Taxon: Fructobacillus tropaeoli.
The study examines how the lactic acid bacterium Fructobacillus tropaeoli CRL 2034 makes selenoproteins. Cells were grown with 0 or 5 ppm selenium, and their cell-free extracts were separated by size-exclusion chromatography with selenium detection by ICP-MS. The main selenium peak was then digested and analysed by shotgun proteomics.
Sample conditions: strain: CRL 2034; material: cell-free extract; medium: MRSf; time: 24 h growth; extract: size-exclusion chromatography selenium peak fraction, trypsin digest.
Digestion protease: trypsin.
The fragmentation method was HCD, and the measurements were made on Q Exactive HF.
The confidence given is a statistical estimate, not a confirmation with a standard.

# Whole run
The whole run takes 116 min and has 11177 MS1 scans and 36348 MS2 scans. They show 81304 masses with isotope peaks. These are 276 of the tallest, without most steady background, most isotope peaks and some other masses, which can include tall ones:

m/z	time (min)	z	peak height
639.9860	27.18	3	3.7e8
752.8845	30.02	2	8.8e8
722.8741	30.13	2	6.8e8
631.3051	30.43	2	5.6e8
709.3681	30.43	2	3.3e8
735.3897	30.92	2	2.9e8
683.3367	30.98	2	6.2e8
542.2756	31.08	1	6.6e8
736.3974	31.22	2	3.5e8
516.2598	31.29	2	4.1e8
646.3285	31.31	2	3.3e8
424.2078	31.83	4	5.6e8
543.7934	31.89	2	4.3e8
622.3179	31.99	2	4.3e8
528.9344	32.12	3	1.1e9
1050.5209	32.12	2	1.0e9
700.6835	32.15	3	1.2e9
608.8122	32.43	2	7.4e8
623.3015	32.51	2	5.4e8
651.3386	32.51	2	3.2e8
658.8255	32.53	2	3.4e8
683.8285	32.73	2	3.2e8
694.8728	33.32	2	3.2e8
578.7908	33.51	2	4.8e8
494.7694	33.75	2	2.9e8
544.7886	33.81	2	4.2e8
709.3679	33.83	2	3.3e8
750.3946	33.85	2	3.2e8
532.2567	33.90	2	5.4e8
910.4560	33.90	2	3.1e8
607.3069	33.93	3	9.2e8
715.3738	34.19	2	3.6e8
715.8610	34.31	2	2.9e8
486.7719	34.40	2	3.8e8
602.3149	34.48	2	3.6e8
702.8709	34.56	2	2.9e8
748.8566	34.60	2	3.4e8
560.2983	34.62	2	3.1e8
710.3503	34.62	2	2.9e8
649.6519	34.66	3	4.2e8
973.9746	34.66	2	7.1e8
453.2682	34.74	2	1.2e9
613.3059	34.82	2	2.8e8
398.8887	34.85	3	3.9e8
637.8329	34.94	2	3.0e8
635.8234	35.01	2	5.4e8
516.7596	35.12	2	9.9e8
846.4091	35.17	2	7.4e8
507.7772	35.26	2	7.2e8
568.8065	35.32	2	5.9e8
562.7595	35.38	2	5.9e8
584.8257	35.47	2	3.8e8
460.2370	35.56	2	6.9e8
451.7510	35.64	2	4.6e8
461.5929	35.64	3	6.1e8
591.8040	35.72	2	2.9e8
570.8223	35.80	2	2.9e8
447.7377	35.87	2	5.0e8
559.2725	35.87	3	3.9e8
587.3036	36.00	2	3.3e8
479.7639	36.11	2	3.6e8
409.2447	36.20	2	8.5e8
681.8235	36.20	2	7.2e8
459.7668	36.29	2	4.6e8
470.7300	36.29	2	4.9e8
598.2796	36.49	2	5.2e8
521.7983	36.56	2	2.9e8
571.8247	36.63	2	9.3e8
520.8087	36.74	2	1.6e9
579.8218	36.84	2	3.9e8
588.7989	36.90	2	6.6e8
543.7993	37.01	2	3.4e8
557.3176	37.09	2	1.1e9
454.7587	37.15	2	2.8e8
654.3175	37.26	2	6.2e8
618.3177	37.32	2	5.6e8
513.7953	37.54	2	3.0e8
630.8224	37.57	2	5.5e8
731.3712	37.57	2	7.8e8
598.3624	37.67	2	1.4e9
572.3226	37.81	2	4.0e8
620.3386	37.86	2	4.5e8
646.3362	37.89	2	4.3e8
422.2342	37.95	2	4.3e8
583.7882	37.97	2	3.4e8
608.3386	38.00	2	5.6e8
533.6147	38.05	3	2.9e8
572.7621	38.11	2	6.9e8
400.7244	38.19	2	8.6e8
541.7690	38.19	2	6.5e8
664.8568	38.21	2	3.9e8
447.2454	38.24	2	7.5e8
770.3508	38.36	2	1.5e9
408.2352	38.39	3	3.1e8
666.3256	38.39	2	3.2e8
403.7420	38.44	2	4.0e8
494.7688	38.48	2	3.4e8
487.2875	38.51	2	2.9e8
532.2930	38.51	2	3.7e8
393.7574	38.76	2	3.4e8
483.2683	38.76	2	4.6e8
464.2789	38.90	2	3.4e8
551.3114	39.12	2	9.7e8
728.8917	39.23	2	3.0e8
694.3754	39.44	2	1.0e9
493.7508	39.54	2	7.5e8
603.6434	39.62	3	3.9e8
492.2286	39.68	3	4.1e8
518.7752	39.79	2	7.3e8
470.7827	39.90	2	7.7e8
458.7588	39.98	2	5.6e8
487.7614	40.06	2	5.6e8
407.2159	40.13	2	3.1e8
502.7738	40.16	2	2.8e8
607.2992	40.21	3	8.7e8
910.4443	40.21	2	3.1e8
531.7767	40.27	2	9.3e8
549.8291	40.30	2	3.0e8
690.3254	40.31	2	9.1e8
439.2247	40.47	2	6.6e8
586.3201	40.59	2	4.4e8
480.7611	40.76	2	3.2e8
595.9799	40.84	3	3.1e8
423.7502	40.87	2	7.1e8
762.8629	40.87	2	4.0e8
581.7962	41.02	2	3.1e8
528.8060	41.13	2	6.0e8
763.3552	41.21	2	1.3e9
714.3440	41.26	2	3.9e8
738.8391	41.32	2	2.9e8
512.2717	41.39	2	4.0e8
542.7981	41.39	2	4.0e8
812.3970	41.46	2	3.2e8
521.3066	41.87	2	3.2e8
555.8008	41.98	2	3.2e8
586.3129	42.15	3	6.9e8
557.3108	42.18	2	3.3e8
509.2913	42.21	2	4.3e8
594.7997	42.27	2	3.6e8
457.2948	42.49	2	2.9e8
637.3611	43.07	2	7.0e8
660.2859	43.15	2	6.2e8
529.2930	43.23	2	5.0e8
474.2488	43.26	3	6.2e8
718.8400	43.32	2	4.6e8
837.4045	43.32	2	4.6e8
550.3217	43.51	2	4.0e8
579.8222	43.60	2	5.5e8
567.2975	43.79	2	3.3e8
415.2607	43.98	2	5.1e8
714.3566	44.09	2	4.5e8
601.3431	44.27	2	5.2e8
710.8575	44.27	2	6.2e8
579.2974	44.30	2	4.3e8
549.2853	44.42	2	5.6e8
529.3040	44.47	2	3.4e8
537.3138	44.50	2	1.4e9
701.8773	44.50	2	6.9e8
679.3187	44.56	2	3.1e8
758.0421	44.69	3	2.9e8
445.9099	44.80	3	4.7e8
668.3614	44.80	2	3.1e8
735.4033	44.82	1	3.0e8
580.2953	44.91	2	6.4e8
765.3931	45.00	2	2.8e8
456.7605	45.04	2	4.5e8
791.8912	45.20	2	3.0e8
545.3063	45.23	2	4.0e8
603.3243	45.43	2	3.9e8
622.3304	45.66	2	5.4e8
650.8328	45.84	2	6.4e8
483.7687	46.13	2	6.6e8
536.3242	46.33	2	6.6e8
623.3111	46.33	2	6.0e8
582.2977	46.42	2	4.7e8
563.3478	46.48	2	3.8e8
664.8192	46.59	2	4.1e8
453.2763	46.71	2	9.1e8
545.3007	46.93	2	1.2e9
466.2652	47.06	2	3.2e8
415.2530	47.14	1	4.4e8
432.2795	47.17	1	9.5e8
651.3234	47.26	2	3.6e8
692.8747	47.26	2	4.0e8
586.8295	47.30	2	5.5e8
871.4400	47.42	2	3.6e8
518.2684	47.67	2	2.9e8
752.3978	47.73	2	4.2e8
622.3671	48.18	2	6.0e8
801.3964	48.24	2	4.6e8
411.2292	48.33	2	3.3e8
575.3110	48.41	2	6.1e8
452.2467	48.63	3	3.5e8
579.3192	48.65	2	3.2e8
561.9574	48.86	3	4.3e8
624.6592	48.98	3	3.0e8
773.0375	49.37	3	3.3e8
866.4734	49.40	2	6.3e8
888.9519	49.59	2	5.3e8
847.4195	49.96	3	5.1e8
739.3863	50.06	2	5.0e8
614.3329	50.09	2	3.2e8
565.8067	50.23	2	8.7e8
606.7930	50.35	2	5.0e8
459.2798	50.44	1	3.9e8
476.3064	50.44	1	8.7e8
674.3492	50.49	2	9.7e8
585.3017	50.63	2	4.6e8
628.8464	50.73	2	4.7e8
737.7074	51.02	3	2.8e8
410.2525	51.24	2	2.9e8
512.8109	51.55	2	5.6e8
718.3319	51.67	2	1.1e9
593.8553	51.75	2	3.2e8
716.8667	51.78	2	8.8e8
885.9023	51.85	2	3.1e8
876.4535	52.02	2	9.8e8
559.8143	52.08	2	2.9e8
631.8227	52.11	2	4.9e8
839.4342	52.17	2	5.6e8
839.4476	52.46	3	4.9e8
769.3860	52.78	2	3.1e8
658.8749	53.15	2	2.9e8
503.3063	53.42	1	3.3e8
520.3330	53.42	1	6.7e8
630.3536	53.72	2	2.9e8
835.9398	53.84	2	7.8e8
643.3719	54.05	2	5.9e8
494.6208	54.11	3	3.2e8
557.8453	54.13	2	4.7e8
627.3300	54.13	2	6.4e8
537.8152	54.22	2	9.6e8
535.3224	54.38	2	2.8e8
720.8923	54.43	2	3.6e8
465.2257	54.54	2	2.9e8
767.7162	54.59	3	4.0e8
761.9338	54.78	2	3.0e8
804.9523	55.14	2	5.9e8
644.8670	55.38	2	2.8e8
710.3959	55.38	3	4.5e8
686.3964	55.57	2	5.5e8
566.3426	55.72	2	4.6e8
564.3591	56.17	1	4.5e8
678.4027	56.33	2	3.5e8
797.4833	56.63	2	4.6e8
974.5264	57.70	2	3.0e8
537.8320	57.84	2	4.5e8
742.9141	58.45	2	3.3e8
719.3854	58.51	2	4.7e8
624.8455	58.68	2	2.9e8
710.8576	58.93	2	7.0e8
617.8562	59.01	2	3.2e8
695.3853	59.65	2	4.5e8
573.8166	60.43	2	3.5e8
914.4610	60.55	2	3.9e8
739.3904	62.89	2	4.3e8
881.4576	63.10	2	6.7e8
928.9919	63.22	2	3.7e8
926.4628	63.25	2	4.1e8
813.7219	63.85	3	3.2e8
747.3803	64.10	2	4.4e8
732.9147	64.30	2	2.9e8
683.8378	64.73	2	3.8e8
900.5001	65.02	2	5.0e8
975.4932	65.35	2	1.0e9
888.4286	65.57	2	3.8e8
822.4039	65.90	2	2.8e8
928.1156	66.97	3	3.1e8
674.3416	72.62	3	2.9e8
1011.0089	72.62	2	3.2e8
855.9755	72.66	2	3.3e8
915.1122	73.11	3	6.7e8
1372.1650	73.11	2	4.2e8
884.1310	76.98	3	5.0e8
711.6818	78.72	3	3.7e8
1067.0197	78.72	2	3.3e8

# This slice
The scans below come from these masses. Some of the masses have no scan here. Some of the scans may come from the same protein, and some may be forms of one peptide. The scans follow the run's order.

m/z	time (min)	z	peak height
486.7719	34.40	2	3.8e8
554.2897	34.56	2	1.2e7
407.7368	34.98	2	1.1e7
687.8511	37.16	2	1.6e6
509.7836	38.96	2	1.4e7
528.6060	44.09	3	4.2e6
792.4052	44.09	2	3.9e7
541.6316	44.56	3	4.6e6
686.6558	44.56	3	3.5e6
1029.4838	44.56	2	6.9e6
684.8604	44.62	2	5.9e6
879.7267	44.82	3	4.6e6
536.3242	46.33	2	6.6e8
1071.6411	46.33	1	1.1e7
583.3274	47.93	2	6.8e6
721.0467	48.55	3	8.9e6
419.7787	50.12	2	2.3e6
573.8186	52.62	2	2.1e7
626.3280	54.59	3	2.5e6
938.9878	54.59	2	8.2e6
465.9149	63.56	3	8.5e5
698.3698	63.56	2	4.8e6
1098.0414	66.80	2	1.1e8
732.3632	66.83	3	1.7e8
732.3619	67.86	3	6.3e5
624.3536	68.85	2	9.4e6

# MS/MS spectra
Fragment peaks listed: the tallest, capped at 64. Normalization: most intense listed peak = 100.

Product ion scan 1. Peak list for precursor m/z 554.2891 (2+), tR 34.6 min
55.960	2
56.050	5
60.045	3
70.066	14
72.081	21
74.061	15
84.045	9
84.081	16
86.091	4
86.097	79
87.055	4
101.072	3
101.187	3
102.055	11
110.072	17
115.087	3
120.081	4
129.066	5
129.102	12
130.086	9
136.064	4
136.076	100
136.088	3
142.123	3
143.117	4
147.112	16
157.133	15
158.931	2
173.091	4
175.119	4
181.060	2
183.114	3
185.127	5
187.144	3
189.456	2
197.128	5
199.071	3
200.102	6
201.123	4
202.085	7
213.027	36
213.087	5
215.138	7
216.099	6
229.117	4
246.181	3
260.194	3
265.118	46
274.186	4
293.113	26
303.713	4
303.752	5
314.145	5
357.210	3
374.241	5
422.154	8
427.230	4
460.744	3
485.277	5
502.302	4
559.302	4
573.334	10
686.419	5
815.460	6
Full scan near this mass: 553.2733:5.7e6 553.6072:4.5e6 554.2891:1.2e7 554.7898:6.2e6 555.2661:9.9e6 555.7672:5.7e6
Candidate peptides: {"YEELAQNIK": "99%"}
Source protein: Cell-cycle regulation histidine triad protein (FTRO_0021340, A0A3F3GY00)
Peak assignments:
  84.045 immonium E-H2O
  84.081 immonium K-NH3
  86.097 immonium L/I
  87.055 immonium N
  101.072 immonium Q
  102.055 immonium E
  129.102 y1-H2O+
  130.086 y1-NH3+
  136.076 immonium Y
  147.112 y1+
  157.133 int(LA-CO)
  185.127 int(LA)
  200.102 int(AQ)
  260.194 y2+
  265.118 a2+
  293.113 b2+
  314.145 int(AQN)
  357.210 y3-NH3+
  374.241 y3+
  422.154 b3+
  427.230 int(LAQN)
  485.277 y4-NH3+
  502.302 y4+
  573.334 y5+
  686.419 y6+
  815.460 y7+

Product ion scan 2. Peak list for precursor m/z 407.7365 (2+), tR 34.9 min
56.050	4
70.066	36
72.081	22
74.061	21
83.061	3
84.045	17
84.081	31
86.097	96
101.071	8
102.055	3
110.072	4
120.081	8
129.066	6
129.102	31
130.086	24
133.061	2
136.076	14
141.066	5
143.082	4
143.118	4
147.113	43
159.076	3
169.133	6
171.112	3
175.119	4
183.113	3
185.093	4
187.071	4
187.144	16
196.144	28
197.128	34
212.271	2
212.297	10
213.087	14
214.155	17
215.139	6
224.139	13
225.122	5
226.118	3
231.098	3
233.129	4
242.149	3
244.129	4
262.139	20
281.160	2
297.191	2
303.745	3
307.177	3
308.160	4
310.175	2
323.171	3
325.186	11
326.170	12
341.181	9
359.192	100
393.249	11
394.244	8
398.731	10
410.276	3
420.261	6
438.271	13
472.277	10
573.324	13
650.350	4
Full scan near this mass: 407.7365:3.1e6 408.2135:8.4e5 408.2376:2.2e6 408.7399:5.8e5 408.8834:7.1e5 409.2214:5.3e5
Candidate peptides: {"QLTLPDK": "99%"}
Source protein: GTPase HflX (hflX, A0A3F3H2F8)
Peak assignments:
  70.066 immonium P
  74.061 immonium T
  84.045 immonium Q-NH3
  84.081 immonium K-NH3
  86.097 immonium L/I
  101.071 a1+
  129.102 y1-H2O+
  130.086 y1-NH3+
  147.113 y1+
  185.093 int(PD-CO)
  187.144 int(LT-CO)
  197.128 int(LT-H2O)
  213.087 int(PD)
  214.155 a2+
  215.139 int(LT)
  224.139 b2-H2O+
  225.122 b2-NH3+
  242.149 b2+
  244.129 y2-H2O+
  262.139 y2+
  325.186 b3-H2O+
  326.170 b3-NH3+
  341.181 y3-H2O+
  359.192 y3+
  398.731 precursor-H2O++
  438.271 b4-H2O+
  472.277 y4+
  573.324 y5+
  650.350 b6-H2O+

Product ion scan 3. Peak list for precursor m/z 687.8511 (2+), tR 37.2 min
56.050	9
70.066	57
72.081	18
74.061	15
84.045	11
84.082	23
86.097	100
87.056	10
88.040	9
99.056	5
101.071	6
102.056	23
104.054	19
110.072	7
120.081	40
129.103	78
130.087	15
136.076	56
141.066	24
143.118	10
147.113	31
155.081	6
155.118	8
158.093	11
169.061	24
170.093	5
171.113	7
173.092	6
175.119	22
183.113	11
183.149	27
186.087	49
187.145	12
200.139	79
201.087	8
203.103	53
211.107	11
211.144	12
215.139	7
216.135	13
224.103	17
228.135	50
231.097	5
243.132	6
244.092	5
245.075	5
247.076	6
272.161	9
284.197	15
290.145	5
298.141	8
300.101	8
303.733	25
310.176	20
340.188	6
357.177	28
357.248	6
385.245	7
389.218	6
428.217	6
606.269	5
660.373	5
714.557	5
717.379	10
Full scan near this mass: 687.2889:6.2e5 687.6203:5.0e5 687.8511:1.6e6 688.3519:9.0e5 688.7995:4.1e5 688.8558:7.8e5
Candidate peptides: {"NLEAETGATVVDR": "90%"}
Source protein: GTPase HflX (hflX, A0A3F3H2F8)
Peak assignments:
  72.081 immonium V
  74.061 immonium T
  84.045 immonium E-H2O
  86.097 immonium L/I
  87.056 a1+
  88.040 immonium D
  102.056 immonium E
  158.093 y1-NH3+
  175.119 y1+
  200.139 a2+
  211.107 b2-NH3+
  228.135 b2+
  272.161 int(ATV)
  290.145 y2+
  357.177 b3+
  389.218 y3+
  428.217 b4+
  660.373 y6+
  717.379 y7+

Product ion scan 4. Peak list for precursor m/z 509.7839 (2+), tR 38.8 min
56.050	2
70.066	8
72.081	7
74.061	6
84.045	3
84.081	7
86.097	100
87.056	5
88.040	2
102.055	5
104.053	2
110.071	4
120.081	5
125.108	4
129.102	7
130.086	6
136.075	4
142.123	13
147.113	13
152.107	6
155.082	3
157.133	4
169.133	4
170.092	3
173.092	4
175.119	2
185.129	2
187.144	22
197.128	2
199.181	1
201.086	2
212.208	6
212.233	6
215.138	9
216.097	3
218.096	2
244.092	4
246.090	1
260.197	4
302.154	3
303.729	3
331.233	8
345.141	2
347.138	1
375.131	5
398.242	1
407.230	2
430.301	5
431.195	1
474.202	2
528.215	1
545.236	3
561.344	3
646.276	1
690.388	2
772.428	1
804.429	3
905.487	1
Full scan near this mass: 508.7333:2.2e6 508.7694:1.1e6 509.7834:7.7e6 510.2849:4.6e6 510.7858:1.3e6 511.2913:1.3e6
Candidate peptides: {"LTNEMVAIK": "99%"}
Source protein: GTPase HflX (hflX, A0A3F3H2F8)
Peak assignments:
  72.081 immonium V
  74.061 immonium T
  84.045 immonium E-H2O
  84.081 immonium K-NH3
  86.097 immonium L/I
  87.056 immonium N
  102.055 immonium E
  104.053 immonium M
  129.102 y1-H2O+
  130.086 y1-NH3+
  147.113 y1+
  157.133 int(AI-CO)
  185.129 int(AI)
  187.144 a2+
  197.128 b2-H2O+
  215.138 b2+
  216.097 int(TN)
  244.092 int(NE)
  260.197 y2+
  302.154 int(MVA)
  331.233 y3+
  345.141 int(TNE)
  375.131 int(NEM)
  430.301 y4+
  431.195 int(EMVA)
  474.202 int(NEMV)
  561.344 y5+
  690.388 y6+
  804.429 y7+
  905.487 y8+

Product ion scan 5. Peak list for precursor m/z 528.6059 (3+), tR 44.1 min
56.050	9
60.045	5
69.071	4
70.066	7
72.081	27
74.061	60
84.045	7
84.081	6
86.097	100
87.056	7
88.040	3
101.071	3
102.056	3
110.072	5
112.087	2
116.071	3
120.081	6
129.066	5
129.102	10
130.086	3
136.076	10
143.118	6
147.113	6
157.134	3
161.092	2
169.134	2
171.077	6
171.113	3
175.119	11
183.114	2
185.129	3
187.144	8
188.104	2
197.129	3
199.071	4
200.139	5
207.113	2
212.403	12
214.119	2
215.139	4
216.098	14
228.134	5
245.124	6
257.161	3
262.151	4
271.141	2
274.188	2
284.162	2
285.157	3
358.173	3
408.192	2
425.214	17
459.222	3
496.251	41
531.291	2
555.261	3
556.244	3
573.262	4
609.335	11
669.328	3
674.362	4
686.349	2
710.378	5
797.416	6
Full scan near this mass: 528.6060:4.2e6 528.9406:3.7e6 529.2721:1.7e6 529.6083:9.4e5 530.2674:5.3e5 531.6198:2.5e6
Candidate peptides: {"TNSGVNLTSTIAYSR": "99%"}
Source protein: Threonine dehydrogenase or Mannitol dehydrogenase (Mdh) (R53137_KAKDMLNK_00044, A0ABM9MLB9)
Peak assignments:
  60.045 immonium S
  72.081 immonium V
  74.061 a1+
  86.097 immonium L/I
  87.056 immonium N
  112.087 immonium R-NH3
  136.076 immonium Y
  157.134 int(IA-CO)
  175.119 y1+
  185.129 int(IA)
  187.144 int(LT-CO)
  188.104 a2+
  197.129 int(LT-H2O)
  199.071 b2-NH3+
  200.139 int(NL-CO)
  214.119 int(VN)
  215.139 int(LT)
  216.098 b2+
  228.134 int(NL)
  245.124 y2-NH3+
  262.151 y2+
  271.141 int(GVN)
  358.173 int(NSGV)
  408.192 y3-NH3+
  425.214 y3+
  459.222 b5+
  496.251 y4+
  573.262 b6+
  609.335 y5+
  686.349 b7+
  710.378 y6+
  797.416 y7+

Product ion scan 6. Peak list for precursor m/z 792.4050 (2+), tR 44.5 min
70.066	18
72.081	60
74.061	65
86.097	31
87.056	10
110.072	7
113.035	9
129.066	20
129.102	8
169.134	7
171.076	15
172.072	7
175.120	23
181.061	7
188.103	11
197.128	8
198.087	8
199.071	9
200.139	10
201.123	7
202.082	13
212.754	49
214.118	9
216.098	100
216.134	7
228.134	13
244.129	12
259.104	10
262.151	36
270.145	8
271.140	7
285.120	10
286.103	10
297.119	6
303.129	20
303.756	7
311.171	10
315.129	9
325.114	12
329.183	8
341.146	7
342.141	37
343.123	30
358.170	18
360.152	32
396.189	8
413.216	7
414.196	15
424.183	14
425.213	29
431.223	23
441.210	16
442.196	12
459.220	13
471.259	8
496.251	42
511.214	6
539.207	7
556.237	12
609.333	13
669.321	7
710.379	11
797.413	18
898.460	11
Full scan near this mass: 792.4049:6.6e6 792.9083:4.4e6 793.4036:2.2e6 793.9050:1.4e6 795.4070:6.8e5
The same neutral mass as scan 5, at another charge and at about the same time. Shared peaks include that scan's b5+, y1+, y2+, y3+, y4+, y5+, y6+ and y7+.
Candidate peptides: {"TNSGVNLTSTIAYSR": "99%"}
Source protein: Threonine dehydrogenase or Mannitol dehydrogenase (Mdh) (R53137_KAKDMLNK_00044, A0ABM9MLB9)
Peak assignments:
  72.081 immonium V
  74.061 a1+
  86.097 immonium L/I
  87.056 immonium N
  175.120 y1+
  188.103 a2+
  198.087 b2-H2O+
  199.071 b2-NH3+
  200.139 int(NL-CO)
  202.082 int(NS)
  214.118 int(VN)
  216.098 b2+
  228.134 int(NL)
  244.129 int(SGV)
  259.104 int(NSG)
  262.151 y2+
  271.140 int(GVN)
  285.120 b3-H2O+
  286.103 b3-NH3+
  303.129 b3+
  311.171 int(NLT-H2O)
  329.183 int(NLT)
  342.141 b4-H2O+
  343.123 b4-NH3+
  358.170 int(NSGV)
  360.152 b4+
  425.213 y3+
  431.223 a5+
  441.210 b5-H2O+
  442.196 b5-NH3+
  459.220 b5+
  496.251 y4+
  556.237 b6-NH3+
  609.333 y5+
  669.321 b7-NH3+
  710.379 y6+
  797.413 y7+
  898.460 y8+

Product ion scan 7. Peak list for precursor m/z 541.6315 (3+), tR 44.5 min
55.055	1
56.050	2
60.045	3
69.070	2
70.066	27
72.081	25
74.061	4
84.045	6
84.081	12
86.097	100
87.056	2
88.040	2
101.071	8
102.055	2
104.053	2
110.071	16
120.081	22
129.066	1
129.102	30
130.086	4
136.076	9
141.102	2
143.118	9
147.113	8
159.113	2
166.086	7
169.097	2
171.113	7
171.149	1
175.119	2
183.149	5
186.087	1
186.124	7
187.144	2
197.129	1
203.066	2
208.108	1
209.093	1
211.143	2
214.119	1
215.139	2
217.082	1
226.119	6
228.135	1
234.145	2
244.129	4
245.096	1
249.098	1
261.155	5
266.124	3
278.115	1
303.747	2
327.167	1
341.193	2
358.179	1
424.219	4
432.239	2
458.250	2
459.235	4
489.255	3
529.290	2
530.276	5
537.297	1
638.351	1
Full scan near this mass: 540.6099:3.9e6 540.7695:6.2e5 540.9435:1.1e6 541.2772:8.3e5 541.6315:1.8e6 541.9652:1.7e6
Candidate peptides: {"LGITDKPM[Oxidation]ITIYNK": "90%"}
Source protein: GTPase HflX (hflX, A0A3F3H2F8)
Peak assignments:
  70.066 immonium P
  74.061 y1++
  84.081 immonium K-NH3
  86.097 immonium L/I
  87.056 immonium N
  88.040 immonium D
  104.053 immonium M
  129.102 y1-H2O+
  130.086 y1-NH3+
  136.076 immonium Y
  143.118 a2+
  147.113 y1+
  171.113 b2+
  187.144 int(IT-CO)
  197.129 int(IT-H2O)
  215.139 int(IT)
  217.082 int(TD)
  244.129 y2-NH3+
  245.096 int(PM[Oxidation])
  261.155 y2+
  278.115 int(YN)
  358.179 int(PM[Oxidation]I)
  424.219 y3+
  489.255 y8-H2O++
  537.297 y4+
  638.351 y5+

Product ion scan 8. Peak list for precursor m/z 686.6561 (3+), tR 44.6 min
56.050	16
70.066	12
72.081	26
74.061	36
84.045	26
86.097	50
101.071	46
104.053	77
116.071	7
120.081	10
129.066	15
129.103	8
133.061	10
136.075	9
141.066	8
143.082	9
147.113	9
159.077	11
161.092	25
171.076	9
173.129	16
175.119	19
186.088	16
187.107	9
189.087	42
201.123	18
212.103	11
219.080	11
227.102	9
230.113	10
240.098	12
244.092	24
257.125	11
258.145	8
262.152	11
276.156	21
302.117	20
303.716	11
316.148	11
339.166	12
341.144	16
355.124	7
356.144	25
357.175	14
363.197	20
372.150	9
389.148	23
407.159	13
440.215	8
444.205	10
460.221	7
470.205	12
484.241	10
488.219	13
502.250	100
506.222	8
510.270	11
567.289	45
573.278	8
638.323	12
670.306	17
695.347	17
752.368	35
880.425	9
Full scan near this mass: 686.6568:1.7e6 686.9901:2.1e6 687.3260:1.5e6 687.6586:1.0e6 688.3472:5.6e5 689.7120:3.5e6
Candidate peptides: {"TSMSVSLDQQTGAGGAGFTSR": "99%"}
Source protein: GTPase HflX (hflX, A0A3F3H2F8)
Peak assignments:
  72.081 immonium V
  74.061 a1+
  84.045 immonium Q-NH3
  86.097 immonium L/I
  101.071 immonium Q
  104.053 immonium M
  120.081 immonium F
  129.066 int(GA)
  141.066 int(TG-H2O)
  159.077 int(TG)
  161.092 a2+
  171.076 b2-H2O+
  173.129 int(SL-CO)
  175.119 y1+
  186.088 int(GAG)
  187.107 int(SV)
  189.087 b2+
  201.123 int(SL)
  212.103 int(QT-H2O)
  219.080 int(SM)
  230.113 int(QT)
  244.092 int(DQ)
  257.125 int(QQ)
  262.152 y2+
  302.117 b3-H2O+
  316.148 int(SLD)
  357.175 int(LDQ)
  363.197 y3+
  372.150 int(DQQ)
  389.148 b4-H2O+
  407.159 b4+
  488.219 b5-H2O+
  506.222 b5+
  510.270 y4+
  567.289 y5+
  638.323 y6+
  695.347 y7+
  752.368 y8+
  880.425 y10+

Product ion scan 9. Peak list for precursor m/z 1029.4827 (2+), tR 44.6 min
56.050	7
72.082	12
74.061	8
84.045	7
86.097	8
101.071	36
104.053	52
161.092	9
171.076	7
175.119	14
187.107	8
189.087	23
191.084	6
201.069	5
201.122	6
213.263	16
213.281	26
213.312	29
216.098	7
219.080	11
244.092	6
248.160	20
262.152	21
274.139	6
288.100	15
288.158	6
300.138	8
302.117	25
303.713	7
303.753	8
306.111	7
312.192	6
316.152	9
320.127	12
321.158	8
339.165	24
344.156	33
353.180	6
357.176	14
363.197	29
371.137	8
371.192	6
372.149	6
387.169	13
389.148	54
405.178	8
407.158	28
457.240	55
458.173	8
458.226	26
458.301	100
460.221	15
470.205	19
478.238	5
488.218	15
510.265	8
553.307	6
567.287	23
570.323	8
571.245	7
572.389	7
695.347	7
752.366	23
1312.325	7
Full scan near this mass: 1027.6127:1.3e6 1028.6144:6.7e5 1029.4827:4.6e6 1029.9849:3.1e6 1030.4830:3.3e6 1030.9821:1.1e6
Same neutral mass as scan 8, in a different charge state and at about the same time. Shared peaks include scan 8's b4+, y1+, y2+, y3+, y4+, y5+, y7+ and y8+.
Candidate peptides: {"TSMSVSLDQQTGAGGAGFTSR": "99%"}
Source protein: GTPase HflX (hflX, A0A3F3H2F8)
Peak assignments:
  72.082 immonium V
  74.061 a1+
  84.045 immonium Q-NH3
  86.097 immonium L/I
  101.071 immonium Q
  104.053 immonium M
  161.092 a2+
  171.076 b2-H2O+
  175.119 y1+
  189.087 b2+
  262.152 y2+
  274.139 int(SVS)
  288.100 int(SMS-H2O)
  302.117 b3-H2O+
  306.111 int(SMS)
  316.152 int(SLD)
  320.127 b3+
  357.176 int(LDQ)
  363.197 y3+
  372.149 int(DQQ)
  389.148 b4-H2O+
  405.178 int(SMSV)
  407.158 b4+
  488.218 b5-H2O+
  510.265 y4+
  567.287 y5+
  695.347 y7+
  752.366 y8+

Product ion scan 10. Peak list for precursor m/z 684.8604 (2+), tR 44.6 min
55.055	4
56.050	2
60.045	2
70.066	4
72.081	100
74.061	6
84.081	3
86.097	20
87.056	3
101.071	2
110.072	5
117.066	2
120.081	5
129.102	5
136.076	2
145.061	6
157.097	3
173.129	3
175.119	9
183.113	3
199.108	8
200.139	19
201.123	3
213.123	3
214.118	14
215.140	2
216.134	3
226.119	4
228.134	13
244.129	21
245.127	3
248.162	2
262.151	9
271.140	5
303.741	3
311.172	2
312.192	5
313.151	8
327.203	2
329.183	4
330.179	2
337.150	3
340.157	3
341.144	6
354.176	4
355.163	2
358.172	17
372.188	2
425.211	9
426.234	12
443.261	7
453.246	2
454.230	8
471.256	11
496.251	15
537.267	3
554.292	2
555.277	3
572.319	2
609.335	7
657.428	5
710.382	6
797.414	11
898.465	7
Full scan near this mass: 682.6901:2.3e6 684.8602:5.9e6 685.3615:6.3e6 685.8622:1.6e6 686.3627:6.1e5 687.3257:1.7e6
Compared with scan 6, this peptide measures about 215.09 Da lighter. Recurring here: that scan's y1+, y2+, y3+, y4+, y5+, y6+, y7+ and y8+. Shifted by that mass: that scan's b4+ to 145.061 (b2+ here), b5+ to 244.129 (b3+ here).
Candidate peptides: {"SGVNLTSTIAYSR": "99%"}
Source protein: Threonine dehydrogenase or Mannitol dehydrogenase (Mdh) (R53137_KAKDMLNK_00044, A0ABM9MLB9)
Peak assignments:
  60.045 a1+
  72.081 immonium V
  74.061 immonium T
  86.097 immonium L/I
  87.056 immonium N
  117.066 a2+
  129.102 int(GV-CO)
  136.076 immonium Y
  145.061 b2+
  157.097 int(GV)
  175.119 y1+
  200.139 int(NL-CO)
  214.118 int(VN)
  215.140 int(LT)
  216.134 a3+
  226.119 b3-H2O+
  228.134 int(NL)
  244.129 b3+
  245.127 y2-NH3+
  262.151 y2+
  271.140 int(GVN)
  311.172 int(NLT-H2O)
  327.203 int(VNL)
  329.183 int(NLT)
  330.179 a4+
  340.157 b4-H2O+
  341.144 b4-NH3+
  358.172 b4+
  425.211 y3+
  443.261 a5+
  453.246 b5-H2O+
  454.230 b5-NH3+
  471.256 b5+
  496.251 y4+
  554.292 b6-H2O+
  555.277 b6-NH3+
  609.335 y5+
  710.382 y6+
  797.414 y7+
  898.465 y8+

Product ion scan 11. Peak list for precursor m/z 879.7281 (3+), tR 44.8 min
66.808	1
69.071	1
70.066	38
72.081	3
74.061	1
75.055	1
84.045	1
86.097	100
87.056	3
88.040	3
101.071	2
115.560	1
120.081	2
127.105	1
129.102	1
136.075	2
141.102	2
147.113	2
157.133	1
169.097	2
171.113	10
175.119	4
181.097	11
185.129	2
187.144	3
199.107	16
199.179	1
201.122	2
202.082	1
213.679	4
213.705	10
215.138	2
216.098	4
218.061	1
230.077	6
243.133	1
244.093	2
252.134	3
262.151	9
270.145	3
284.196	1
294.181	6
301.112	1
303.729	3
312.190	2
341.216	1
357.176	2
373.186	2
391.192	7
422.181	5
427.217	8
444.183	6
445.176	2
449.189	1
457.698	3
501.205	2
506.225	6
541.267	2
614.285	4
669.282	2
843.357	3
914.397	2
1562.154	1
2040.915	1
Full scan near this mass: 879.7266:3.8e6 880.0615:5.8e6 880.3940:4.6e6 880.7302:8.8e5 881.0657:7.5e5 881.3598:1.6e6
Candidate peptides: {"RDGDGLNDALAPTIDNSDQYDESR": "90%"}
Source protein: Cell-cycle regulation histidine triad protein (FTRO_0021340, A0A3F3GY00)
Peak assignments:
  70.066 immonium P
  74.061 immonium T
  84.045 immonium E-H2O
  86.097 immonium L/I
  87.056 immonium N
  88.040 immonium D
  101.071 immonium Q
  136.075 immonium Y
  141.102 int(AP-CO)
  157.133 int(AL-CO)
  169.097 int(AP)
  171.113 int(GL)
  175.119 y1+
  181.097 int(PT-H2O)
  185.129 int(AL)
  187.144 int(TI-CO)
  199.107 int(PT)
  202.082 int(NS)
  215.138 int(TI)
  216.098 int(DQ-CO)
  230.077 int(ND)
  244.093 int(DQ)
  252.134 int(APT-H2O)
  262.151 y2+
  270.145 int(APT)
  294.181 int(PTI-H2O)
  301.112 int(NDA)
  312.190 int(PTI)
  373.186 y3-H2O+
  391.192 y3+
  422.181 b8++
  427.217 int(PTID)
  444.183 b4+
  449.189 b9-NH3++
  457.698 b9++
  501.205 b5+
  506.225 y4+
  614.285 b6+
  669.282 y5+
  843.357 b8+
  914.397 b9+

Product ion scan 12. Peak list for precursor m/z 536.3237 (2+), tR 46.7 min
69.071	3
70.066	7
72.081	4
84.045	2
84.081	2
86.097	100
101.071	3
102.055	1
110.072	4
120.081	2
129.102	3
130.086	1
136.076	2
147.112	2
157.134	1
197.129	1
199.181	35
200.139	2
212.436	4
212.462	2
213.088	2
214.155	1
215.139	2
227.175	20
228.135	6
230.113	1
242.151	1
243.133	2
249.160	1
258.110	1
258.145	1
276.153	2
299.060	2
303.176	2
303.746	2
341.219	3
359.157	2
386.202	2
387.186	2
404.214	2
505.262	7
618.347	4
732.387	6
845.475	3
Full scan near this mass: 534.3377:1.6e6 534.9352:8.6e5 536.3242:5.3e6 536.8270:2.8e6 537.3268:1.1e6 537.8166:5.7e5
Candidate peptides: {"ILINLTQEK": "99%"}
Source protein: Threonine dehydrogenase or Mannitol dehydrogenase (Mdh) (R53137_KAKDMLNK_00044, A0ABM9MLB9)
Peak assignments:
  84.045 immonium E-H2O
  84.081 immonium K-NH3
  86.097 immonium L/I
  101.071 immonium Q
  102.055 immonium E
  129.102 y1-H2O+
  130.086 y1-NH3+
  147.112 y1+
  197.129 int(LT-H2O)
  199.181 a2+
  200.139 int(IN-CO)
  215.139 int(LT)
  227.175 b2+
  228.135 int(IN)
  230.113 int(TQ)
  258.110 int(QE)
  258.145 y2-H2O+
  276.153 y2+
  341.219 int(LIN)
  359.157 int(TQE)
  386.202 y3-H2O+
  387.186 y3-NH3+
  404.214 y3+
  505.262 y4+
  618.347 y5+
  732.387 y6+
  845.475 y7+

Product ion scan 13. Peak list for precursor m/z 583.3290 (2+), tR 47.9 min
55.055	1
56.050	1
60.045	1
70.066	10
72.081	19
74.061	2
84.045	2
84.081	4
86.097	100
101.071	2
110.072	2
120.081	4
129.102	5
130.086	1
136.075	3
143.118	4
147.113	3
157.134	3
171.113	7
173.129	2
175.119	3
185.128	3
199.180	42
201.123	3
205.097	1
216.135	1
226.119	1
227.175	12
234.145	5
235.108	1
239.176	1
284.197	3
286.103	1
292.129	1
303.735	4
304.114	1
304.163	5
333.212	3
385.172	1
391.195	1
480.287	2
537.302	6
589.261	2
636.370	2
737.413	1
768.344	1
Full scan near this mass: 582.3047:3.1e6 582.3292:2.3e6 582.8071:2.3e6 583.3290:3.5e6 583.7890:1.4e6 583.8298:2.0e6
Candidate peptides: {"LLSDTVGFVSK": "95%"}
Source protein: GTPase HflX (hflX, A0A3F3H2F8)
Peak assignments:
  60.045 immonium S
  72.081 immonium V
  74.061 immonium T
  84.081 immonium K-NH3
  86.097 immonium L/I
  120.081 immonium F
  129.102 y1-H2O+
  130.086 y1-NH3+
  147.113 y1+
  173.129 int(LS-CO)
  199.180 a2+
  201.123 int(LS)
  205.097 int(GF)
  216.135 y2-H2O+
  227.175 b2+
  234.145 y2+
  286.103 int(SDT-H2O)
  304.114 int(SDT)
  304.163 int(VGF)
  333.212 y3+
  391.195 int(GFVS)
  537.302 y5+
  636.370 y6+
  737.413 y7+

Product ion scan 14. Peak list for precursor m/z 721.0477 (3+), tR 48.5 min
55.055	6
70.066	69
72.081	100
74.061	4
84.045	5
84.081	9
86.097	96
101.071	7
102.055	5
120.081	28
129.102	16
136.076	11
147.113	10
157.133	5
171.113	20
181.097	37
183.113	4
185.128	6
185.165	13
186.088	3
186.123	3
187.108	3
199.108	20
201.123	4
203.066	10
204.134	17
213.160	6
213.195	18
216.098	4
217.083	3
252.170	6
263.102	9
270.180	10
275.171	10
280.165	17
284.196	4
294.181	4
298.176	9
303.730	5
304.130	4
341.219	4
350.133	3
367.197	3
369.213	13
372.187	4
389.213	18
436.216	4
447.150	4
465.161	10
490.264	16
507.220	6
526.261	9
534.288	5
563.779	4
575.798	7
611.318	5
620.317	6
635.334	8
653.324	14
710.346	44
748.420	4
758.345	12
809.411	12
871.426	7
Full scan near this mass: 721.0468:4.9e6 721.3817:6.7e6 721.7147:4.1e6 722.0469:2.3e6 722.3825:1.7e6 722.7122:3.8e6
Candidate peptides: {"QRQESELPTVALVGYTNAGK": "99%"}
Source protein: GTPase HflX (hflX, A0A3F3H2F8)
Peak assignments:
  70.066 immonium P
  72.081 immonium V
  74.061 y1++
  84.045 immonium E-H2O
  84.081 immonium K-NH3
  86.097 immonium L/I
  101.071 a1+
  102.055 immonium E
  129.102 y1-H2O+
  136.076 immonium Y
  147.113 y1+
  157.133 int(AL-CO)
  171.113 int(VA)
  181.097 int(PT-H2O)
  183.113 int(TV-H2O)
  185.128 int(AL)
  185.165 int(LV-CO)
  186.088 int(NA)
  186.123 y2-H2O+
  187.108 y2-NH3+
  199.108 int(PT)
  201.123 int(TV)
  204.134 y2+
  213.160 int(LV)
  216.098 int(TN)
  217.083 int(ES)
  270.180 int(LVG)
  275.171 y3+
  280.165 int(PTV-H2O)
  284.196 int(VAL)
  298.176 int(PTV)
  341.219 int(ALVG)
  369.213 int(PTVA)
  372.187 y4-NH3+
  389.213 y4+
  436.216 b7++
  490.264 y5+
  526.261 b9-H2O++
  575.798 b10-H2O++
  611.318 b11-H2O++
  620.317 b11++
  653.324 y6+
  710.346 y7+
  758.345 b6+
  809.411 y8+
  871.426 b7+
Apparently also in the isolation window: SDFDVELTSAGTAK, charge 2, m/z 720.84; its peaks: b2+ 203.066, b3+ 350.133, b4+ 465.161, y6+ 534.288, y7+ 635.334, y8+ 748.420

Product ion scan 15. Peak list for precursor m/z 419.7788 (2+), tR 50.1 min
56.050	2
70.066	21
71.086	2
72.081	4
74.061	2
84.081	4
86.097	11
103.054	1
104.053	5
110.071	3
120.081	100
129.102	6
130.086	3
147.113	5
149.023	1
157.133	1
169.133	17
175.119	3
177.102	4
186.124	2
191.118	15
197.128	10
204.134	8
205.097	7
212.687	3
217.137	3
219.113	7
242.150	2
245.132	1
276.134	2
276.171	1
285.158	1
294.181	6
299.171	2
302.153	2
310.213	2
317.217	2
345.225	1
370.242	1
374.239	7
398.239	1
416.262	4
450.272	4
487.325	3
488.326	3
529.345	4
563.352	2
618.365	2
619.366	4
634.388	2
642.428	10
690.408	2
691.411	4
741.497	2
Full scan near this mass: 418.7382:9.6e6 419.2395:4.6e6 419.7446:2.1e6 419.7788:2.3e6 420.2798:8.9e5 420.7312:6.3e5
Candidate peptides: {"PVLLAGLR": "90%"}
Source protein: GTPase HflX (hflX, A0A3F3H2F8)
Peak assignments:
  70.066 immonium P
  72.081 immonium V
  86.097 immonium L/I
  169.133 a2+
  175.119 y1+
  197.128 b2+
  242.150 int(LAG)
  310.213 b3+
  345.225 y3+
  416.262 y4+
  529.345 y5+
  642.428 y6+
  741.497 y7+

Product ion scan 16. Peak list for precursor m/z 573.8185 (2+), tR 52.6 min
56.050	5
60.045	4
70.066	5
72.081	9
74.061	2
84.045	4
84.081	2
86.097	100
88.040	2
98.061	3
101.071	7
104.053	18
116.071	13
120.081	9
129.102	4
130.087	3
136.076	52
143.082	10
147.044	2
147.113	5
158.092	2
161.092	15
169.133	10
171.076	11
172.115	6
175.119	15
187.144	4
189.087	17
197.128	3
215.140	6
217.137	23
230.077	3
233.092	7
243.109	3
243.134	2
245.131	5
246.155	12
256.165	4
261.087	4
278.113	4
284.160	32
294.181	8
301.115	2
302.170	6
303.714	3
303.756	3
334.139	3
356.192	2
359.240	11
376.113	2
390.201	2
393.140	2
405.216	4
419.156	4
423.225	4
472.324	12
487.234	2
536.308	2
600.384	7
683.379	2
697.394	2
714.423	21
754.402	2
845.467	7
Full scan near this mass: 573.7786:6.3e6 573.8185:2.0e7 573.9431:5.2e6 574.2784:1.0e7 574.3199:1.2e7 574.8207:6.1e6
Candidate peptides: {"STLMNQLLAR": "99%"}
Source protein: GTPase HflX (hflX, A0A3F3H2F8)
Peak assignments:
  60.045 a1+
  74.061 immonium T
  84.045 immonium Q-NH3
  86.097 immonium L/I
  101.071 immonium Q
  104.053 immonium M
  158.092 y1-NH3+
  161.092 a2+
  171.076 b2-H2O+
  175.119 y1+
  187.144 int(TL-CO)
  189.087 b2+
  197.128 int(TL-H2O)
  215.140 int(TL)
  217.137 int(LM-CO)
  243.109 int(NQ)
  245.131 int(LM)
  246.155 y2+
  284.160 b3-H2O+
  302.170 b3+
  356.192 int(NQL)
  359.240 y3+
  472.324 y4+
  487.234 int(LMNQ)
  600.384 y5+
  697.394 y6-NH3+
  714.423 y6+
  845.467 y7+

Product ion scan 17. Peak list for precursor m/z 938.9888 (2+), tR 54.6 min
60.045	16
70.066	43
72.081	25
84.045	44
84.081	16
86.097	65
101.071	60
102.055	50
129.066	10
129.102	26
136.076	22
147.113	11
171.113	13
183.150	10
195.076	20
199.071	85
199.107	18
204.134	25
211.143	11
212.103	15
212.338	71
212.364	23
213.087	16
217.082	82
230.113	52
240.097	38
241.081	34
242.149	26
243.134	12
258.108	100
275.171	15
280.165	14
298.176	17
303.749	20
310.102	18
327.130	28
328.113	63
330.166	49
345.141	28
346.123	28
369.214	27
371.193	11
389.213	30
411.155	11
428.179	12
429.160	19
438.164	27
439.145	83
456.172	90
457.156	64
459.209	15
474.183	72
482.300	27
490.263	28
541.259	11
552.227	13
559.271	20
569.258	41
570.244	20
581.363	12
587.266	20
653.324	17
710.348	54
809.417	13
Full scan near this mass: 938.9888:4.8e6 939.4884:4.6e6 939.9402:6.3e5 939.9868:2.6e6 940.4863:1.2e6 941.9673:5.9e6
Relative to scan 14, this peptide measures about 284.16 Da lighter. The peaks in common include that scan's y1+, y2+, y3+, y4+, y5+, y6+, y7+ and y8+. Moved by the same mass: scan 14's b6+ to 474.183 (b4+ here), b7+ to 587.266 (b5+ here).
Candidate peptides: {"QESELPTVALVGYTNAGK": "99%"}
Source protein: GTPase HflX (hflX, A0A3F3H2F8)
Peak assignments:
  60.045 immonium S
  70.066 immonium P
  72.081 immonium V
  84.045 immonium E-H2O
  84.081 immonium K-NH3
  86.097 immonium L/I
  101.071 a1+
  102.055 immonium E
  129.066 int(AG)
  129.102 y1-H2O+
  136.076 immonium Y
  147.113 y1+
  171.113 int(VA)
  183.150 int(LP-CO)
  199.071 int(ES-H2O)
  199.107 int(PT)
  204.134 y2+
  211.143 int(LP)
  217.082 int(ES)
  230.113 a2+
  240.097 b2-H2O+
  241.081 b2-NH3+
  243.134 int(EL)
  258.108 b2+
  275.171 y3+
  280.165 int(PTV-H2O)
  298.176 int(PTV)
  327.130 b3-H2O+
  328.113 b3-NH3+
  330.166 int(SEL)
  345.141 b3+
  346.123 int(ESE)
  369.214 int(PTVA)
  389.213 y4+
  456.172 b4-H2O+
  457.156 b4-NH3+
  459.209 int(ESEL)
  474.183 b4+
  482.300 int(PTVAL)
  490.263 y5+
  559.271 a5+
  569.258 b5-H2O+
  570.244 b5-NH3+
  581.363 int(PTVALV)
  587.266 b5+
  653.324 y6+
  710.348 y7+
  809.417 y8+

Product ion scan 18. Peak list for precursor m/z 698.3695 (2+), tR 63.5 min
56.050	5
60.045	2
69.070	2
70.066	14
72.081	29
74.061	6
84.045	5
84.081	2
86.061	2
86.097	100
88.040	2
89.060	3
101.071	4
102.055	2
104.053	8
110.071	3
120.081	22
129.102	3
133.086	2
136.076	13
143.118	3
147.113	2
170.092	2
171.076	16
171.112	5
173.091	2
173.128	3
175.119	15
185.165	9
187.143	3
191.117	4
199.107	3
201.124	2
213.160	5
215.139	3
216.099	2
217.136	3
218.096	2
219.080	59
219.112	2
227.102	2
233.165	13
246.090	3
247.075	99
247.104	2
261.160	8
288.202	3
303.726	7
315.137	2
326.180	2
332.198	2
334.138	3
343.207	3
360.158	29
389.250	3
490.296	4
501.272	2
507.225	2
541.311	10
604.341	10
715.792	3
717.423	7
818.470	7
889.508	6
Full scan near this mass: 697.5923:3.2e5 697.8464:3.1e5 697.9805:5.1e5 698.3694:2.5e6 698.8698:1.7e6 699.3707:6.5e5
Candidate peptides: {"DMLFATLNTTIR": "99%"}
Source protein: GTPase HflX (hflX, A0A3F3H2F8)
Peak assignments:
  74.061 immonium T
  86.097 immonium L/I
  88.040 a1+
  104.053 immonium M
  120.081 immonium F
  173.091 int(AT)
  175.119 y1+
  187.143 int(TL-CO)
  191.117 int(FA-CO)
  215.139 int(TL)
  216.099 int(NT)
  219.080 a2+
  219.112 int(FA)
  233.165 int(LF-CO)
  247.075 b2+
  261.160 int(LF)
  288.202 y2+
  332.198 int(LFA)
  360.158 b3+
  389.250 y3+
  490.296 y4+
  507.225 b4+
  604.341 y5+
  717.423 y6+
  818.470 y7+
  889.508 y8+

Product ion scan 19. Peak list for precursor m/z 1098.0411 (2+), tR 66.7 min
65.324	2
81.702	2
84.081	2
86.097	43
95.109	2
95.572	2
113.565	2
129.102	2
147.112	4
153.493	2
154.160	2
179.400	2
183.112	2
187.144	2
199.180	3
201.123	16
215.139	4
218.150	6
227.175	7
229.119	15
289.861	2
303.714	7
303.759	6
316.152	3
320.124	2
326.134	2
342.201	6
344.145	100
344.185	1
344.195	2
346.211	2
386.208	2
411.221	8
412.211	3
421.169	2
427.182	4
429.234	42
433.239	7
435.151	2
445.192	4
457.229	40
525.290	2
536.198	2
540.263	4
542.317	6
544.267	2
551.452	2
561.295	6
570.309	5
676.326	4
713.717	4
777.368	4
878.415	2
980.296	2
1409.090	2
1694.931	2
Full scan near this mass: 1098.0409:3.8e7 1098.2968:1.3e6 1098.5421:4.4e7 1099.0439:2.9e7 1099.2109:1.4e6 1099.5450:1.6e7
Candidate peptides: {"LDDIITDGFDVLTTDQSQAK": "99%"}
Source protein: Threonine dehydrogenase or Mannitol dehydrogenase (Mdh) (R53137_KAKDMLNK_00044, A0ABM9MLB9)
Peak assignments:
  84.081 immonium K-NH3
  86.097 immonium L/I
  129.102 y1-H2O+
  147.112 y1+
  187.144 int(IT-CO)
  199.180 int(II-CO)
  201.123 a2+
  215.139 int(IT)
  218.150 y2+
  227.175 int(II)
  229.119 b2+
  316.152 a3+
  320.124 int(DGF)
  326.134 b3-H2O+
  342.201 int(DII)
  344.145 b3+
  346.211 y3+
  421.169 int(TDGF)
  429.234 a4+
  433.239 y4+
  435.151 int(DGFD)
  457.229 b4+
  542.317 a5+
  544.267 y5-NH3+
  561.295 y5+
  570.309 b5+
  676.326 y6+
  777.368 y7+
  878.415 y8+

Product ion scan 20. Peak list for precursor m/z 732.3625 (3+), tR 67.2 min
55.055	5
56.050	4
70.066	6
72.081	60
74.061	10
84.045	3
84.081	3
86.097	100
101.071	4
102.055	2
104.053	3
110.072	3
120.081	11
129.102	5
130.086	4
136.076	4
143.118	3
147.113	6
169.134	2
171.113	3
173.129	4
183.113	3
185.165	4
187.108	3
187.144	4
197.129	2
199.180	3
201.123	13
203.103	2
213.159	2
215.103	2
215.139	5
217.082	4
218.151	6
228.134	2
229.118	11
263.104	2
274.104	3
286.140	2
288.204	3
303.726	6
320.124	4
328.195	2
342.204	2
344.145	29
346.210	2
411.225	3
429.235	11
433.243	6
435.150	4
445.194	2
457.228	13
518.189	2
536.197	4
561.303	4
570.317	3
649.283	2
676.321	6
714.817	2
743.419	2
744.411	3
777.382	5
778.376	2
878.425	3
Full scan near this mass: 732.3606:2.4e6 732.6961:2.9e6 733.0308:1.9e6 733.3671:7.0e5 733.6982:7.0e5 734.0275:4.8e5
The same neutral mass as scan 19, at another charge and at about the same time. The peaks in common include scan 19's y1+, y2+, y3+, y4+, y5+, y6+, y7+ and y8+.
Candidate peptides: {"LDDIITDGFDVLTTDQSQAK": "99%"}
Source protein: Threonine dehydrogenase or Mannitol dehydrogenase (Mdh) (R53137_KAKDMLNK_00044, A0ABM9MLB9)
Peak assignments:
  72.081 immonium V
  74.061 y1++
  84.045 immonium Q-NH3
  84.081 immonium K-NH3
  86.097 immonium L/I
  101.071 immonium Q
  120.081 immonium F
  129.102 y1-H2O+
  130.086 y1-NH3+
  147.113 y1+
  185.165 int(VL-CO)
  187.108 int(DV-CO)
  187.144 int(IT-CO)
  197.129 int(IT-H2O)
  201.123 a2+
  203.103 int(TT)
  213.159 int(VL)
  215.103 int(DV)
  215.139 int(IT)
  217.082 int(TD)
  218.151 y2+
  229.118 b2+
  263.104 int(FD)
  274.104 int(TDG)
  320.124 int(DGF)
  342.204 int(DII)
  344.145 b3+
  346.210 y3+
  429.235 a4+
  433.243 y4+
  435.150 int(DGFD)
  457.228 b4+
  561.303 y5+
  570.317 b5+
  676.321 y6+
  777.382 y7+
  878.425 y8+

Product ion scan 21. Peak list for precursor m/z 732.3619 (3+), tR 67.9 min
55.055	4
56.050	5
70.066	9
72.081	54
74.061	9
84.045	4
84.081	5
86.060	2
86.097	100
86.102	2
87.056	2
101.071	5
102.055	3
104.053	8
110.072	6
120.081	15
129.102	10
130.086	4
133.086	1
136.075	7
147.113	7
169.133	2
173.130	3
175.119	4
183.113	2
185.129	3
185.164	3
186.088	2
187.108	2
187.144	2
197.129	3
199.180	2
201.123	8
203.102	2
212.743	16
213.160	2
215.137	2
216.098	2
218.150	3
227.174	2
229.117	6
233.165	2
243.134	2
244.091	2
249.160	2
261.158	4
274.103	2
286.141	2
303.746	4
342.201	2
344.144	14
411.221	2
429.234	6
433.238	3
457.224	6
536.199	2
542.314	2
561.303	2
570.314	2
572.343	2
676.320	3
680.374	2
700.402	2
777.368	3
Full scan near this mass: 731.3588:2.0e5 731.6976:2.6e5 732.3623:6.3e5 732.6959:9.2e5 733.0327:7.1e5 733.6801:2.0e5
Same precursor as scan 20. Shared peaks include scan 20's b5+, y1+, y1++, y2+, y4+, y5+, y6+ and y7+.
Candidate peptides: {"LDDIITDGFDVLTTDQSQAK": "99%"}
Source protein: Threonine dehydrogenase or Mannitol dehydrogenase (Mdh) (R53137_KAKDMLNK_00044, A0ABM9MLB9)
Peak assignments:
  72.081 immonium V
  74.061 y1++
  84.045 immonium Q-NH3
  84.081 immonium K-NH3
  86.097 immonium L/I
  101.071 immonium Q
  120.081 immonium F
  129.102 y1-H2O+
  130.086 y1-NH3+
  147.113 y1+
  185.164 int(VL-CO)
  187.144 int(IT-CO)
  197.129 int(IT-H2O)
  199.180 int(II-CO)
  201.123 a2+
  203.102 int(TT)
  213.160 int(VL)
  215.137 int(IT)
  216.098 int(QS)
  218.150 y2+
  227.174 int(II)
  229.117 b2+
  244.091 int(DQ)
  274.103 int(TDG)
  342.201 int(DII)
  344.144 b3+
  429.234 a4+
  433.238 y4+
  457.224 b4+
  542.314 a5+
  561.303 y5+
  570.314 b5+
  676.320 y6+
  777.368 y7+

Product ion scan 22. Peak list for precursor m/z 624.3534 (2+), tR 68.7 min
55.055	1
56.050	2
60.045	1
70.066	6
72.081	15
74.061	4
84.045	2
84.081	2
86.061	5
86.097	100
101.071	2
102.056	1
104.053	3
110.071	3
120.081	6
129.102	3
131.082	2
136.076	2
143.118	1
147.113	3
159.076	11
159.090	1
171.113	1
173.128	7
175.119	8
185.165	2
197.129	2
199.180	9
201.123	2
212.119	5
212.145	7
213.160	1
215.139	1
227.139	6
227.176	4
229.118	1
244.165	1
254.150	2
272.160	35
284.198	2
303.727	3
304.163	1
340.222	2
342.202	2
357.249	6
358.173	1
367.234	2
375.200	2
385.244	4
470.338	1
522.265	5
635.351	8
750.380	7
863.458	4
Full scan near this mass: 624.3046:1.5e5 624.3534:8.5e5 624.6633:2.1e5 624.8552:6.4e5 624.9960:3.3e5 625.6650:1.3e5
Candidate peptides: {"TGLILDIFAER": "99%"}
Source protein: GTPase HflX (hflX, A0A3F3H2F8)
Peak assignments:
  74.061 a1+
  84.045 immonium E-H2O
  86.097 immonium L/I
  102.056 immonium E
  120.081 immonium F
  131.082 a2+
  143.118 int(GL-CO)
  159.076 b2+
  171.113 int(GL)
  175.119 y1+
  199.180 int(LI-CO)
  201.123 int(LD-CO)
  227.176 int(LI)
  229.118 int(LD)
  244.165 a3+
  254.150 b3-H2O+
  272.160 b3+
  284.198 int(GLI)
  304.163 y2+
  342.202 int(ILD)
  357.249 a4+
  358.173 y3-NH3+
  367.234 b4-H2O+
  375.200 y3+
  385.244 b4+
  522.265 y4+
  635.351 y5+
  750.380 y6+
  863.458 y7+

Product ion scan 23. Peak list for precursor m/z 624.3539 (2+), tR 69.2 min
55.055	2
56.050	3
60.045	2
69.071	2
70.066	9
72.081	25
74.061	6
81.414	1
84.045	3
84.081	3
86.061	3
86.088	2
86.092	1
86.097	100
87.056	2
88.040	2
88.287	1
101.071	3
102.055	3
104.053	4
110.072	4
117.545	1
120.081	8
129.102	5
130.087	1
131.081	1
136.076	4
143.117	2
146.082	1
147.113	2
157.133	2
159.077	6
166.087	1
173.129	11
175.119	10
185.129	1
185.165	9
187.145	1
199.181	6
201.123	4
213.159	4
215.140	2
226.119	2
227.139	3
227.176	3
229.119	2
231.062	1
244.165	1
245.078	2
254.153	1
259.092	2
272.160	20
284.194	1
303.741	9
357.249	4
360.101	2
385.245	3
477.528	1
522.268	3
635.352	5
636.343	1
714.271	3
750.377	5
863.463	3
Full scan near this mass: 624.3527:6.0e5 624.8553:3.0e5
The same precursor as scan 22 and at about the same time. Shared peaks include scan 22's b2+, b3+, b4+, y1+, y4+, y5+, y6+ and y7+.
Candidate peptides: {"TGLILDIFAER": "99%"}
Source protein: GTPase HflX (hflX, A0A3F3H2F8)
Peak assignments:
  74.061 a1+
  84.045 immonium E-H2O
  86.097 immonium L/I
  88.040 immonium D
  102.055 immonium E
  120.081 immonium F
  131.081 a2+
  159.077 b2+
  175.119 y1+
  199.181 int(LI-CO)
  201.123 int(LD-CO)
  227.176 int(LI)
  229.119 int(LD)
  244.165 a3+
  254.153 b3-H2O+
  272.160 b3+
  357.249 a4+
  385.245 b4+
  522.268 y4+
  635.352 y5+
  750.377 y6+
  863.463 y7+

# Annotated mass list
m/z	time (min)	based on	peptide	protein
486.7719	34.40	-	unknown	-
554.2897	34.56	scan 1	YEELAQNIK	Cell-cycle regulation histidine triad protein (A0A3F3GY00)
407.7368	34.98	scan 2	QLTLPDK	hflX
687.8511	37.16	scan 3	NLEAETGATVVDR	hflX
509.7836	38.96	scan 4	LTNEMVAIK	hflX
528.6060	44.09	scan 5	TNSGVNLTSTIAYSR	Threonine dehydrogenase or Mannitol dehydrogenase (Mdh) (A0ABM9MLB9)
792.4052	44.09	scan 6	TNSGVNLTSTIAYSR	Threonine dehydrogenase or Mannitol dehydrogenase (Mdh) (A0ABM9MLB9)
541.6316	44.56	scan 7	LGITDKPM[Oxidation]ITIYNK	hflX
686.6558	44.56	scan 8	TSMSVSLDQQTGAGGAGFTSR	hflX
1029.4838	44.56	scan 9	TSMSVSLDQQTGAGGAGFTSR	hflX
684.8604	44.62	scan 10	SGVNLTSTIAYSR	Threonine dehydrogenase or Mannitol dehydrogenase (Mdh) (A0ABM9MLB9)
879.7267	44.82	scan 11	RDGDGLNDALAPTIDNSDQYDESR	Cell-cycle regulation histidine triad protein (A0A3F3GY00)
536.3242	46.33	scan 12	ILINLTQEK	Threonine dehydrogenase or Mannitol dehydrogenase (Mdh) (A0ABM9MLB9)
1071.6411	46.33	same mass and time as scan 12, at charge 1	ILINLTQEK	Threonine dehydrogenase or Mannitol dehydrogenase (Mdh) (A0ABM9MLB9)
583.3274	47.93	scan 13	LLSDTVGFVSK	hflX
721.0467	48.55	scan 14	QRQESELPTVALVGYTNAGK	hflX
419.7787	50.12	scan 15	PVLLAGLR	hflX
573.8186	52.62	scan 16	STLMNQLLAR	hflX
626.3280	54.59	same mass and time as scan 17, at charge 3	QESELPTVALVGYTNAGK	hflX
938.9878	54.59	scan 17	QESELPTVALVGYTNAGK	hflX
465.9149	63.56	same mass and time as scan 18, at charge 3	DMLFATLNTTIR	hflX
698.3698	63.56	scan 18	DMLFATLNTTIR	hflX
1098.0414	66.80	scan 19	LDDIITDGFDVLTTDQSQAK	Threonine dehydrogenase or Mannitol dehydrogenase (Mdh) (A0ABM9MLB9)
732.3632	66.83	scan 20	LDDIITDGFDVLTTDQSQAK	Threonine dehydrogenase or Mannitol dehydrogenase (Mdh) (A0ABM9MLB9)
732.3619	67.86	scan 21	LDDIITDGFDVLTTDQSQAK	Threonine dehydrogenase or Mannitol dehydrogenase (Mdh) (A0ABM9MLB9)
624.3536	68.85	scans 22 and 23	TGLILDIFAER	hflX

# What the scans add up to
- Scans 1 and 11: 2 peptides of Cell-cycle regulation histidine triad protein (FTRO_0021340, A0A3F3GY00). These scans cover residues 106-138 of its 142 residues.
- Scans 2, 3, 4, 7, 8, 9, 13, 14, 15, 16, 17, 18, 22 and 23: 12 peptides of GTPase HflX (hflX, A0A3F3H2F8). These scans cover residues 15-22, 97-120, 144-164, 178-186, 202-231, 248-266, 270-280 and 327-340 of its 435 residues.
- Scans 5, 6, 10, 12, 19, 20 and 21: 4 peptides of Threonine dehydrogenase or Mannitol dehydrogenase (Mdh) (R53137_KAKDMLNK_00044, A0ABM9MLB9). These scans cover residues 281-295 and 322-350 of its 350 residues.